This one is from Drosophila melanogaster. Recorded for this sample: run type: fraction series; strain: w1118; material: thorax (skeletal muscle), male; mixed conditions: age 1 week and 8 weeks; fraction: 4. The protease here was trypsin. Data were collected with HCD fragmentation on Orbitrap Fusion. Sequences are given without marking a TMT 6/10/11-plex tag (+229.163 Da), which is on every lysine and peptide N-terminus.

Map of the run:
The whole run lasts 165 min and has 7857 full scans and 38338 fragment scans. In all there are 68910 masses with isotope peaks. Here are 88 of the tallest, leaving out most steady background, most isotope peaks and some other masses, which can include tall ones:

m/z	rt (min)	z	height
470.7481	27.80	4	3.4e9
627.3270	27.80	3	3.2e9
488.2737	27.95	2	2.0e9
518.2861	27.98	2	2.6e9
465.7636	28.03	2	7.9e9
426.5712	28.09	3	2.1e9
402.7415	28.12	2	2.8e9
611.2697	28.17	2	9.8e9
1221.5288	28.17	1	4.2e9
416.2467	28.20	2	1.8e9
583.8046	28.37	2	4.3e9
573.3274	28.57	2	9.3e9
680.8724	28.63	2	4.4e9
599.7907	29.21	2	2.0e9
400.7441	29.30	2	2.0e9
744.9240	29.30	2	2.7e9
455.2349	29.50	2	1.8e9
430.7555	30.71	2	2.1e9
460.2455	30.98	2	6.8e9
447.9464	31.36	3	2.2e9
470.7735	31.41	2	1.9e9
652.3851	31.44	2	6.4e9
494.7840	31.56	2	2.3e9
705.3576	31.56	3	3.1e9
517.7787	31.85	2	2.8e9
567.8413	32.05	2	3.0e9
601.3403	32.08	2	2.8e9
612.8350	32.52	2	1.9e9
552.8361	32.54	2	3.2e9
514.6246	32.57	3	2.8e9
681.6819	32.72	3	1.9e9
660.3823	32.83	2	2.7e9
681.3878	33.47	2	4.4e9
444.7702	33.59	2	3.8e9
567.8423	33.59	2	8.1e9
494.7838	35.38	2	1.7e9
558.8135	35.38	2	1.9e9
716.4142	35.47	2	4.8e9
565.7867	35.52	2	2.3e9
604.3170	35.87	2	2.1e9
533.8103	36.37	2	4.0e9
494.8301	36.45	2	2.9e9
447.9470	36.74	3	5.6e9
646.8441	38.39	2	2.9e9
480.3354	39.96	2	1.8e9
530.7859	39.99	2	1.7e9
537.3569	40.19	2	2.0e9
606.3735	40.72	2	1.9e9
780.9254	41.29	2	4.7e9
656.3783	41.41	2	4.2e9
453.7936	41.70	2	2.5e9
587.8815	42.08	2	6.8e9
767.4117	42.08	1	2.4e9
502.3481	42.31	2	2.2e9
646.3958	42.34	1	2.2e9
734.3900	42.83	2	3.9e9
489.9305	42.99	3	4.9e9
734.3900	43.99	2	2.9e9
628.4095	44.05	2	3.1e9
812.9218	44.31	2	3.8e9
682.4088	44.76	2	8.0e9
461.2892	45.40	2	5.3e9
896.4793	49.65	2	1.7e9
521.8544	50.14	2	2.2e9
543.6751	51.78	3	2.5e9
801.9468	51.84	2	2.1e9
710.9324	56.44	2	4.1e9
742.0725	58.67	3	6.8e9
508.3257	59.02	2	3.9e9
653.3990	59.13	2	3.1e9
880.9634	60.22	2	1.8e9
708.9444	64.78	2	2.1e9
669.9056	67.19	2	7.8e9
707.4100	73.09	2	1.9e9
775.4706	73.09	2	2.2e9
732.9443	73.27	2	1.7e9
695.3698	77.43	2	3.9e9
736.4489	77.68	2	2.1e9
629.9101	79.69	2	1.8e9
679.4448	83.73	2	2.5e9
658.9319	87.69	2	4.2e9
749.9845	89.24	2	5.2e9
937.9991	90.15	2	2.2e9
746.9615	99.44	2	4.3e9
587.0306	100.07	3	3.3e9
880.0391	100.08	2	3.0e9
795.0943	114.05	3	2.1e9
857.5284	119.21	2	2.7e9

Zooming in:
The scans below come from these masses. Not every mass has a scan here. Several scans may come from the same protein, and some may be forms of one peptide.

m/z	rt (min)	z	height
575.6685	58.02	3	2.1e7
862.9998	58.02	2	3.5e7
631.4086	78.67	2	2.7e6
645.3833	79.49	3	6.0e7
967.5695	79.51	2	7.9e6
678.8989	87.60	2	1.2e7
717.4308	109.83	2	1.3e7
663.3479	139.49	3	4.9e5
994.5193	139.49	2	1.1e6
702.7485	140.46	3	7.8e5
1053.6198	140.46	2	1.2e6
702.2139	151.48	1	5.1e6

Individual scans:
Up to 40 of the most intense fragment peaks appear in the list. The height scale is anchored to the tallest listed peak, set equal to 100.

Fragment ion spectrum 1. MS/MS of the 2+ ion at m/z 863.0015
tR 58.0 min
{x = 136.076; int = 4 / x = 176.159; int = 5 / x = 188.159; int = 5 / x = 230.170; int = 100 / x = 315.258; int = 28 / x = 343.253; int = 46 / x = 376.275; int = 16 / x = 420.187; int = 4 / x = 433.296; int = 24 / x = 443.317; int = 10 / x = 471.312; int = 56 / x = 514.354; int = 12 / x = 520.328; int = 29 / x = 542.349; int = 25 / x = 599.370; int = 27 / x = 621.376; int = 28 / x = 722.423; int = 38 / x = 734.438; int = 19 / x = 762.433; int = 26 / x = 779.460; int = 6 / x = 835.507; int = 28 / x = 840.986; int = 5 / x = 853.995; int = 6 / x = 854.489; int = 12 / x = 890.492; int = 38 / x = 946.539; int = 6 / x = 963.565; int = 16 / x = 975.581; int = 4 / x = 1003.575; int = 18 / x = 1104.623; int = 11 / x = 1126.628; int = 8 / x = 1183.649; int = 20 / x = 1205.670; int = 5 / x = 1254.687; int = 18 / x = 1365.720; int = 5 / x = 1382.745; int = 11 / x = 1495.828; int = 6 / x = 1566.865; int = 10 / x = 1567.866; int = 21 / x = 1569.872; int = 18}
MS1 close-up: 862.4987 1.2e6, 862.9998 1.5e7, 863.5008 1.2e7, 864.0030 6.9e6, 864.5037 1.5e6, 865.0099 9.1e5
Assignment: LQAGYQLTTSGK
ID confidence: confident
Marked peaks:
m/z 136.076: imm. Y
m/z 230.170: cleaved tag
m/z 315.258: a1
m/z 343.253: b1
m/z 376.275: y1
m/z 420.187: QAGY internal
m/z 433.296: y2
m/z 443.317: a2
m/z 471.312: b2
m/z 514.354: a3
m/z 520.328: y3
m/z 542.349: b3
m/z 599.370: b4
m/z 621.376: y4
m/z 722.423: y5
m/z 734.438: a5
m/z 762.433: b5
m/z 835.507: y6
m/z 853.995: precursor-H2O++
m/z 854.489: precursor-NH3++
m/z 890.492: b6
m/z 946.539: y7-NH3
m/z 963.565: y7
m/z 975.581: a7
m/z 1003.575: b7
m/z 1104.623: b8
m/z 1126.628: y8
m/z 1183.649: y9
m/z 1205.670: b9
m/z 1254.687: y10
m/z 1365.720: y11-NH3
m/z 1382.745: y11

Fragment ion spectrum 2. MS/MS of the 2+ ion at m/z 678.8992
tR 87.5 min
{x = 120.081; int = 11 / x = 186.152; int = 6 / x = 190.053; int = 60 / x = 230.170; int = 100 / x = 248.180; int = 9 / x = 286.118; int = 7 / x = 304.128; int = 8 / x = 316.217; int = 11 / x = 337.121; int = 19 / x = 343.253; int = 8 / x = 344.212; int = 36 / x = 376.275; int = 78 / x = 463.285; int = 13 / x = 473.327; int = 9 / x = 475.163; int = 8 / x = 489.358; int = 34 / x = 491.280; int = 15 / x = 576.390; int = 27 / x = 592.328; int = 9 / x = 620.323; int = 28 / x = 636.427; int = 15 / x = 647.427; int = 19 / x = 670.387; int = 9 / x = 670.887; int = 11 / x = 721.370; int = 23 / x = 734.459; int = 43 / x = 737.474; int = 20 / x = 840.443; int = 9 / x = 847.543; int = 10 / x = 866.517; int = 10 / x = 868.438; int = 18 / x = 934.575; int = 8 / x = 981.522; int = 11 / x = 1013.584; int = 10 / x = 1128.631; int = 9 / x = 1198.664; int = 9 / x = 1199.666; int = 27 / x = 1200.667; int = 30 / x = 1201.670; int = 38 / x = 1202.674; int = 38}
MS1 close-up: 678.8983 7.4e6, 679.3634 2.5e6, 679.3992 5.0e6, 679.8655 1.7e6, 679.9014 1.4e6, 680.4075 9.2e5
Assignment: NFETFLK
ID confidence: confident
Marked peaks:
m/z 120.081: imm. F
m/z 230.170: cleaved tag
m/z 316.217: a1
m/z 344.212: b1
m/z 376.275: y1
m/z 463.285: a2
m/z 489.358: y2
m/z 491.280: b2
m/z 592.328: a3
m/z 620.323: b3
m/z 636.427: y3
m/z 670.387: precursor-NH3++
m/z 670.887: precursor-NH3++ 13C
m/z 721.370: b4
m/z 737.474: y4
m/z 840.443: a5
m/z 866.517: y5
m/z 868.438: b5
m/z 981.522: b6
m/z 1013.584: y6

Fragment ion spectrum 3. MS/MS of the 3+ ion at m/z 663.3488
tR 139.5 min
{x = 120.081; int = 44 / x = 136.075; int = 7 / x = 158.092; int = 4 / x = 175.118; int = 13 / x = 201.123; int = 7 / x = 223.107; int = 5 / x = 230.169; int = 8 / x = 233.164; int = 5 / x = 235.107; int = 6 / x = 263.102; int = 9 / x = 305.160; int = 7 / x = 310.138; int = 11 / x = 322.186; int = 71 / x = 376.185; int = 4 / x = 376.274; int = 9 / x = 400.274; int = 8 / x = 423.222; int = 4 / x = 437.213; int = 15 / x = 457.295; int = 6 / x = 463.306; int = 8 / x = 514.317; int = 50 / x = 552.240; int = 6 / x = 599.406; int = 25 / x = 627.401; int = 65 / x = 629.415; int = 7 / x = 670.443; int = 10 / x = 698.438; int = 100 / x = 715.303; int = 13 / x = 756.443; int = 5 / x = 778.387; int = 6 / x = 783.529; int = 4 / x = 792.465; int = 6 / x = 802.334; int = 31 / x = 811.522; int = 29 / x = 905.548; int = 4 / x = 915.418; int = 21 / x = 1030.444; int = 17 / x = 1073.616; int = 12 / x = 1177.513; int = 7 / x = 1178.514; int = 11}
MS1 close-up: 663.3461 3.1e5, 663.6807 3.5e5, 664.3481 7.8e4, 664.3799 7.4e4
Assignment: GLGGIALFDLSYDDFR
ID confidence: confident
Marked peaks:
m/z 120.081: imm. F
m/z 136.075: imm. Y
m/z 158.092: y1-NH3
m/z 175.118: y1
m/z 201.123: LS internal
m/z 230.169: cleaved tag
m/z 235.107: FD-CO internal
m/z 263.102: FD internal
m/z 305.160: y2-NH3
m/z 322.186: y2
m/z 376.185: LFD internal
m/z 400.274: b2
m/z 437.213: y3
m/z 457.295: b3
m/z 514.317: b4
m/z 552.240: y4
m/z 599.406: a5
m/z 627.401: b5
m/z 670.443: a6
m/z 698.438: b6
m/z 715.303: y5
m/z 783.529: a7
m/z 802.334: y6
m/z 811.522: b7
m/z 915.418: y7
m/z 1030.444: y8
m/z 1073.616: b9
m/z 1177.513: y9

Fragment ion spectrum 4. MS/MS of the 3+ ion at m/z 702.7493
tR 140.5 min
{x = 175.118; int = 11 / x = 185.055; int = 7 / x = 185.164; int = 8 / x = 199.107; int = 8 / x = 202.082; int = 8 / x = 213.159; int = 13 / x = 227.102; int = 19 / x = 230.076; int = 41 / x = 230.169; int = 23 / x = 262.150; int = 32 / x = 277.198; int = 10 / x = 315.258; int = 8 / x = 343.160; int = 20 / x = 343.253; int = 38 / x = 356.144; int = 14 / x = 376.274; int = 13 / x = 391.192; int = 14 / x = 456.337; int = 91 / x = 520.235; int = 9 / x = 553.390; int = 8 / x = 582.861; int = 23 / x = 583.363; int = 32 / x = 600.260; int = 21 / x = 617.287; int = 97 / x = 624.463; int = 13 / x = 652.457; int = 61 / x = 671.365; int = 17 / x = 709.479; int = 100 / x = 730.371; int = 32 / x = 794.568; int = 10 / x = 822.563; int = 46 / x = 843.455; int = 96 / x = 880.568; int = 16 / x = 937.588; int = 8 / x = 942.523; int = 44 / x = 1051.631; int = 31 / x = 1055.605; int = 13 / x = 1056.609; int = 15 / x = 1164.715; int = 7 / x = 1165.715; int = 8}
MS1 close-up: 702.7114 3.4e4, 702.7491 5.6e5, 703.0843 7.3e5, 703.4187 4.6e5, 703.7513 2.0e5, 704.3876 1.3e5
Assignment: LLPVGLDNLVLIPEESR
ID confidence: confident
Marked peaks:
m/z 175.118: y1
m/z 185.164: LV-CO internal
m/z 199.107: PE-CO internal
m/z 202.082: DN-CO internal
m/z 213.159: LV internal
m/z 227.102: PE internal
m/z 230.076: DN internal
m/z 230.169: cleaved tag
m/z 262.150: y2
m/z 315.258: a1
m/z 343.160: LDN internal
m/z 343.253: b1
m/z 356.144: PEE internal
m/z 391.192: y3
m/z 456.337: b2
m/z 520.235: y4
m/z 553.390: b3
m/z 600.260: y5-NH3
m/z 617.287: y5
m/z 624.463: a4
m/z 652.457: b4
m/z 709.479: b5
m/z 730.371: y6
m/z 794.568: a6
m/z 822.563: b6
m/z 843.455: y7
m/z 937.588: b7
m/z 942.523: y8
m/z 1051.631: b8
m/z 1055.605: y9
m/z 1056.609: y9 13C
m/z 1164.715: b9
m/z 1165.715: b9 13C

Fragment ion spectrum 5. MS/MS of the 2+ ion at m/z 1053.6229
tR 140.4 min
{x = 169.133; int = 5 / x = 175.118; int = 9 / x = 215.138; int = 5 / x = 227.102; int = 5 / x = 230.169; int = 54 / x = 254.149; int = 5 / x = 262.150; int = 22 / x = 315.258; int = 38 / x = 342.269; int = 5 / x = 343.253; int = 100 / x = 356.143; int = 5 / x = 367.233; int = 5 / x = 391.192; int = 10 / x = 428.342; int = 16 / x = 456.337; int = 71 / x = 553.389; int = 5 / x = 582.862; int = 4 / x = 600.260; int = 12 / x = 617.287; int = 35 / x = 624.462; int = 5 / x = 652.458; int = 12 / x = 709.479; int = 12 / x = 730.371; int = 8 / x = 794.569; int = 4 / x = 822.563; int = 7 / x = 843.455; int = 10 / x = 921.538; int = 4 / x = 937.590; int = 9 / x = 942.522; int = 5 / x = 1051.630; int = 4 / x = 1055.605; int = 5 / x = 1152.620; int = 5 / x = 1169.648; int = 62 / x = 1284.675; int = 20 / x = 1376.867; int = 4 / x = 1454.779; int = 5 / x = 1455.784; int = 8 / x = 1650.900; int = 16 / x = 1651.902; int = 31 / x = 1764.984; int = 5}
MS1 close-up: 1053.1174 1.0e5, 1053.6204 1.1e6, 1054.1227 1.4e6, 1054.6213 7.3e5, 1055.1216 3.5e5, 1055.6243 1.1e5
The same neutral mass as scan 4, at another charge and at about the same time. The peaks in common include that scan's y1, y2, y3, y5, y6, y7, y8 and y9.
Assignment: LLPVGLDNLVLIPEESR
ID confidence: confident
Marked peaks:
m/z 175.118: y1
m/z 227.102: PE internal
m/z 230.169: cleaved tag
m/z 254.149: PVG internal
m/z 262.150: y2
m/z 315.258: a1
m/z 343.253: b1
m/z 356.143: PEE internal
m/z 367.233: LPVG internal
m/z 391.192: y3
m/z 428.342: a2
m/z 456.337: b2
m/z 553.389: b3
m/z 600.260: y5-NH3
m/z 617.287: y5
m/z 624.462: a4
m/z 652.458: b4
m/z 709.479: b5
m/z 730.371: y6
m/z 794.569: a6
m/z 822.563: b6
m/z 843.455: y7
m/z 937.590: b7
m/z 942.522: y8
m/z 1051.630: b8
m/z 1055.605: y9
m/z 1152.620: y10-NH3
m/z 1169.648: y10
m/z 1284.675: y11
m/z 1376.867: b11
m/z 1454.779: y13
m/z 1455.784: y13 13C
m/z 1650.900: y15
m/z 1651.902: y15 13C

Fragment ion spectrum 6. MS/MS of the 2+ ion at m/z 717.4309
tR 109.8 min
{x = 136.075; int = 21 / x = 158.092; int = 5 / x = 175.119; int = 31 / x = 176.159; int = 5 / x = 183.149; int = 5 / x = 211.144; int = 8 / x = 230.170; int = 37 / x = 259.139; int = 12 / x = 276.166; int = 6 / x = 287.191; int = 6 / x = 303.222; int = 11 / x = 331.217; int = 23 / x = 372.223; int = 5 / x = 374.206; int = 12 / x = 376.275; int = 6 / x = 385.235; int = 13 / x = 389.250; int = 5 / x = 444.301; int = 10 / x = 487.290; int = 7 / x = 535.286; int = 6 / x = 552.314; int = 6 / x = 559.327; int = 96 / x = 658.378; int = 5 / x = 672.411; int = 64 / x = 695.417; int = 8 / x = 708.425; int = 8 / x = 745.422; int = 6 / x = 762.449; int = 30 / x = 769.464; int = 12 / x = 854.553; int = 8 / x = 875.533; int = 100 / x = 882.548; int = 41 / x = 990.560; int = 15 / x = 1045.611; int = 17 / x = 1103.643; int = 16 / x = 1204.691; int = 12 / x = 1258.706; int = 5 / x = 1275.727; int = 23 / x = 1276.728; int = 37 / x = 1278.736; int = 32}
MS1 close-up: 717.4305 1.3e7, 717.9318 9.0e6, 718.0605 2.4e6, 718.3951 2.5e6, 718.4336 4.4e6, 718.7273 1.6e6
Assignment: TLDLPIYLTR
ID confidence: confident
Marked peaks:
m/z 136.075: imm. Y
m/z 158.092: y1-NH3
m/z 175.119: y1
m/z 183.149: LP-CO internal
m/z 211.144: LP internal
m/z 230.170: cleaved tag
m/z 259.139: y2-NH3
m/z 276.166: y2
m/z 303.222: a1
m/z 331.217: b1
m/z 372.223: y3-NH3
m/z 374.206: PIY internal
m/z 389.250: y3
m/z 444.301: b2
m/z 487.290: LPIY internal
m/z 535.286: y4-NH3
m/z 552.314: y4
m/z 559.327: b3
m/z 672.411: b4
m/z 708.425: precursor-H2O++
m/z 745.422: y6-NH3
m/z 762.449: y6
m/z 769.464: b5
m/z 854.553: a6
m/z 875.533: y7
m/z 882.548: b6
m/z 990.560: y8
m/z 1045.611: b7
m/z 1103.643: y9

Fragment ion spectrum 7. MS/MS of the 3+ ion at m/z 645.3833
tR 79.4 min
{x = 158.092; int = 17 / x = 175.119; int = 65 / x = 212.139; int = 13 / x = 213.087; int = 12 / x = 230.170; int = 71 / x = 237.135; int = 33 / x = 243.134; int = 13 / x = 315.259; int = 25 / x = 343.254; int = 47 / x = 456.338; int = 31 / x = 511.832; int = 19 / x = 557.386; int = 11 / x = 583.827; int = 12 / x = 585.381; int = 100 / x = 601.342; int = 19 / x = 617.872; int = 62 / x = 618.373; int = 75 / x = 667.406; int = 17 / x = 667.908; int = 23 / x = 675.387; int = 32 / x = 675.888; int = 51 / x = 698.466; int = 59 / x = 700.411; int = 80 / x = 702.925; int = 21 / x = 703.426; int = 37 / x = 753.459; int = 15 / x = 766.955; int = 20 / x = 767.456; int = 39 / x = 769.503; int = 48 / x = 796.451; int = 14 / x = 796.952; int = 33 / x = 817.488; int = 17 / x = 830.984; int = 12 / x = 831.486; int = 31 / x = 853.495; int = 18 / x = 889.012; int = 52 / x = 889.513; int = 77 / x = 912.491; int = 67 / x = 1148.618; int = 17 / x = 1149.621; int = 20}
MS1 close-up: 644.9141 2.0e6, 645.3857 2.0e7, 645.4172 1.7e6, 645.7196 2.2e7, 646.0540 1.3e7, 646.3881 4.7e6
Assignment: LLELAPRPDVAQQVR
ID confidence: confident
Marked peaks:
m/z 158.092: y1-NH3
m/z 175.119: y1
m/z 213.087: PD internal
m/z 230.170: cleaved tag
m/z 243.134: LE internal
m/z 315.259: a1
m/z 343.254: b1
m/z 456.338: b2
m/z 511.832: b7++
m/z 557.386: a3
m/z 585.381: b3
m/z 601.342: y5
m/z 617.872: b9++
m/z 618.373: b9++ 13C
m/z 667.406: b10++
m/z 667.908: b10++ 13C
m/z 675.387: y12++
m/z 675.888: y12++ 13C
m/z 698.466: b4
m/z 700.411: y6
m/z 702.925: b11++
m/z 766.955: b12++
m/z 769.503: b5
m/z 796.451: y14++
m/z 830.984: b13++
m/z 912.491: y8
m/z 1148.618: y10-NH3
m/z 1149.621: y10-NH3 13C

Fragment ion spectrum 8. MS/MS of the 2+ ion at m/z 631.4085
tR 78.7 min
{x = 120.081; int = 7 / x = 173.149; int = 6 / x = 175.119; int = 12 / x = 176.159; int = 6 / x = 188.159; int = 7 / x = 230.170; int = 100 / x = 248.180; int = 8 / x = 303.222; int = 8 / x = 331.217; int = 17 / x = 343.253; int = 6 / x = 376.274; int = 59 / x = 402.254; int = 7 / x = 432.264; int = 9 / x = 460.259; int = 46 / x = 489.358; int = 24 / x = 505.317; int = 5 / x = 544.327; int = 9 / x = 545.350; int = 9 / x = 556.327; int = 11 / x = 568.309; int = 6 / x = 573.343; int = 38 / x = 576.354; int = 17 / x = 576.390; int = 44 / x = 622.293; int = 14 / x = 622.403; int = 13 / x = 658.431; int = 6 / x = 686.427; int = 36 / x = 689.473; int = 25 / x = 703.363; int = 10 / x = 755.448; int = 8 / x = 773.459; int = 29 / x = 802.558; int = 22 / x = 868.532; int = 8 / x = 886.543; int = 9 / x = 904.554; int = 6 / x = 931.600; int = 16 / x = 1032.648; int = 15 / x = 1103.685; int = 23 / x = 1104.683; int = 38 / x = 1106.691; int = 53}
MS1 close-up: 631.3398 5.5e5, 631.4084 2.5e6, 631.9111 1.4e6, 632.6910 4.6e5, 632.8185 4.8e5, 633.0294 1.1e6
Assignment: TELLSLK
ID confidence: confident
Marked peaks:
m/z 230.170: cleaved tag
m/z 303.222: a1
m/z 331.217: b1
m/z 376.274: y1
m/z 432.264: a2
m/z 460.259: b2
m/z 489.358: y2
m/z 545.350: a3
m/z 573.343: b3
m/z 576.390: y3
m/z 622.403: precursor-H2O++
m/z 658.431: a4
m/z 686.427: b4
m/z 689.473: y4
m/z 755.448: b5-H2O
m/z 773.459: b5
m/z 802.558: y5
m/z 868.532: b6-H2O
m/z 886.543: b6
m/z 931.600: y6

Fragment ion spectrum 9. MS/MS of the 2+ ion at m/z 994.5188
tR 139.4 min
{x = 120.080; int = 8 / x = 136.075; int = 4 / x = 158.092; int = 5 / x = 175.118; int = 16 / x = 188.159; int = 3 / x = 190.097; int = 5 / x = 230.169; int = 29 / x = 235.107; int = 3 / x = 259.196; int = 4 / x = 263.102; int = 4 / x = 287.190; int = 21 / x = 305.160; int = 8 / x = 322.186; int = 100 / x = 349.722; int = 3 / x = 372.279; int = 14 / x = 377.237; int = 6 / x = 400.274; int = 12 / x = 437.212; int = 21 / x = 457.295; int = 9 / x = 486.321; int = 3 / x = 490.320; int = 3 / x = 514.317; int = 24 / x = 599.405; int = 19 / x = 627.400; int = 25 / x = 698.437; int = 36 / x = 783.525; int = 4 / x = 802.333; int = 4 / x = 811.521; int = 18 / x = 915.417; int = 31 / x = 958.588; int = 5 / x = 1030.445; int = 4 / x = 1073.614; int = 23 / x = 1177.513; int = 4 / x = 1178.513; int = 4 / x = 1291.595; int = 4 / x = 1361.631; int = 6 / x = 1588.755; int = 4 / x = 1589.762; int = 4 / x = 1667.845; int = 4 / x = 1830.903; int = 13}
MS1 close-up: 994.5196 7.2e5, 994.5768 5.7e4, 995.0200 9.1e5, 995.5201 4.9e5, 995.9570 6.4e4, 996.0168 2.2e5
The same neutral mass as scan 3, in a different charge state and at about the same time. Shared peaks include scan 3's b9, y1, y2, y3, y6, y7, y8 and y9.
Assignment: GLGGIALFDLSYDDFR
ID confidence: confident
Marked peaks:
m/z 120.080: imm. F
m/z 136.075: imm. Y
m/z 158.092: y1-NH3
m/z 175.118: y1
m/z 230.169: cleaved tag
m/z 235.107: FD-CO internal
m/z 259.196: a1
m/z 263.102: FD internal
m/z 287.190: b1
m/z 305.160: y2-NH3
m/z 322.186: y2
m/z 372.279: a2
m/z 400.274: b2
m/z 437.212: y3
m/z 457.295: b3
m/z 486.321: a4
m/z 514.317: b4
m/z 599.405: a5
m/z 627.400: b5
m/z 698.437: b6
m/z 783.525: a7
m/z 802.333: y6
m/z 811.521: b7
m/z 915.417: y7
m/z 958.588: b8
m/z 1030.445: y8
m/z 1073.614: b9
m/z 1177.513: y9
m/z 1178.513: y9 13C
m/z 1361.631: y11
m/z 1588.755: y14
m/z 1589.762: y14 13C

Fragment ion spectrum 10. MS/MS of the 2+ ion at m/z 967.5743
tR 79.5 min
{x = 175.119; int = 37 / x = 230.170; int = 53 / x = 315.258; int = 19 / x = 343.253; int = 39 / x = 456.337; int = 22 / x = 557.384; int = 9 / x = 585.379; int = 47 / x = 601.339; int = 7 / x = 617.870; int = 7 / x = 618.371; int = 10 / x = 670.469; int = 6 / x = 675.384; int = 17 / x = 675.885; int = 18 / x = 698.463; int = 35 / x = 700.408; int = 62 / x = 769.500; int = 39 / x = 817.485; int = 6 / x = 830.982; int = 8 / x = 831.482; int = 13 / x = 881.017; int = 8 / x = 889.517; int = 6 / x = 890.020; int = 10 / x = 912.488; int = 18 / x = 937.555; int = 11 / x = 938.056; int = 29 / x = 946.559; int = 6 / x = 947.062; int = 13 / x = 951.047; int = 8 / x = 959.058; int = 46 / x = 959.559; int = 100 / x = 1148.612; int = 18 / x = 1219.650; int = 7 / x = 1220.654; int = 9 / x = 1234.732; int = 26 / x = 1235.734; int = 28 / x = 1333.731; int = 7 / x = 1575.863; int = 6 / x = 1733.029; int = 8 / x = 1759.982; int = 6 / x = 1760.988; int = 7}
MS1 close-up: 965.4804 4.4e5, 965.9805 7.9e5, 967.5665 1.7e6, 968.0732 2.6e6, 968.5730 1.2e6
Same neutral mass as scan 7, in a different charge state and at about the same time. The peaks in common include that scan's b5, b9++, b13++, y1, y5, y6, y8 and y12++.
Assignment: LLELAPRPDVAQQVR
ID confidence: confident
Marked peaks:
m/z 175.119: y1
m/z 230.170: cleaved tag
m/z 315.258: a1
m/z 343.253: b1
m/z 456.337: b2
m/z 557.384: a3
m/z 585.379: b3
m/z 601.339: y5
m/z 617.870: b9++
m/z 618.371: b9++ 13C
m/z 670.469: a4
m/z 675.384: y12++
m/z 675.885: y12++ 13C
m/z 698.463: b4
m/z 700.408: y6
m/z 769.500: b5
m/z 830.982: b13++
m/z 831.482: b13++ 13C
m/z 912.488: y8
m/z 959.058: precursor-NH3++
m/z 959.559: precursor-NH3++ 13C
m/z 1148.612: y10-NH3
m/z 1219.650: y11-NH3
m/z 1220.654: y11-NH3 13C
m/z 1234.732: b9
m/z 1235.734: b9 13C

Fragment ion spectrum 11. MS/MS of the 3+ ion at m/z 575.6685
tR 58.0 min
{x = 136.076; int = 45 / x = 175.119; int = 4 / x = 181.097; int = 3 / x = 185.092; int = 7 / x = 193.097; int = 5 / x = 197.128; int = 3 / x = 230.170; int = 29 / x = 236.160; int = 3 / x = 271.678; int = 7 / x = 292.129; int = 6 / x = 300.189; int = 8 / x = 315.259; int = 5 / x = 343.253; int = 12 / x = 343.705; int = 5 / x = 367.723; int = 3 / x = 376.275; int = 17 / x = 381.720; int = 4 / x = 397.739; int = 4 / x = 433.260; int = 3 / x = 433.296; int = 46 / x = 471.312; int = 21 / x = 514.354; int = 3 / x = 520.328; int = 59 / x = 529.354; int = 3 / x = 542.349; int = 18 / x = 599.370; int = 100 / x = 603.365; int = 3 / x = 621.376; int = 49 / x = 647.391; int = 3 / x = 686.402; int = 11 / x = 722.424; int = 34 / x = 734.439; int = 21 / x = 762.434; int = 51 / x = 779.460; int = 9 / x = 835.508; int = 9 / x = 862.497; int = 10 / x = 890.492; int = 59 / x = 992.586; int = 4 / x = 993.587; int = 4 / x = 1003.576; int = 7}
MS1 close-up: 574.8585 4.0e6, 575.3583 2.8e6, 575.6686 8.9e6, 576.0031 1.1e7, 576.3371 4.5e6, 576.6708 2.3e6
The same neutral mass as scan 1, in a different charge state and at about the same time. The peaks in common include that scan's b6, b7, y1, y2, y3, y4, y5 and y6.
Assignment: LQAGYQLTTSGK
ID confidence: confident
Marked peaks:
m/z 136.076: imm. Y
m/z 230.170: cleaved tag
m/z 292.129: YQ internal
m/z 315.259: a1
m/z 343.253: b1
m/z 376.275: y1
m/z 433.296: y2
m/z 471.312: b2
m/z 514.354: a3
m/z 520.328: y3
m/z 542.349: b3
m/z 599.370: b4
m/z 603.365: y4-H2O
m/z 621.376: y4
m/z 722.424: y5
m/z 734.439: a5
m/z 762.434: b5
m/z 835.508: y6
m/z 862.497: a6
m/z 890.492: b6
m/z 1003.576: b7

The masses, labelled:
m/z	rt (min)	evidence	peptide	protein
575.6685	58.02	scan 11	LQAGYQLTTSGK	alphaCOP
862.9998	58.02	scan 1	LQAGYQLTTSGK	alphaCOP
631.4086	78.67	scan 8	TELLSLK	Ubr3
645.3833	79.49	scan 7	LLELAPRPDVAQQVR	alphaCOP
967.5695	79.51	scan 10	LLELAPRPDVAQQVR	alphaCOP
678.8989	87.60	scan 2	NFETFLK	Ubr3
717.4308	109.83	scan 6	TLDLPIYLTR	alphaCOP
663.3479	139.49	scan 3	GLGGIALFDLSYDDFR	Idgf1
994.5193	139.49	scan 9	GLGGIALFDLSYDDFR	Idgf1
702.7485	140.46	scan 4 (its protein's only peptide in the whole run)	LLPVGLDNLVLIPEESR	hts (rests on one peptide)
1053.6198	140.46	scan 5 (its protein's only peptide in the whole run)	LLPVGLDNLVLIPEESR	hts (rests on one peptide)
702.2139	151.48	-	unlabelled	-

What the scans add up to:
- Scans 1, 6, 7, 10 and 11: 3 peptides of Coatomer subunit alpha (alphaCOP, O77285). These scans cover residues 562-571, 1020-1031 and 1138-1152 of its 1234 residues.
- Scans 2 and 8: 2 peptides of E3 ubiquitin-protein ligase Ubr3 (Ubr3, Q9W3M3). These scans cover residues 870-876 and 1578-1584 of its 2219 residues.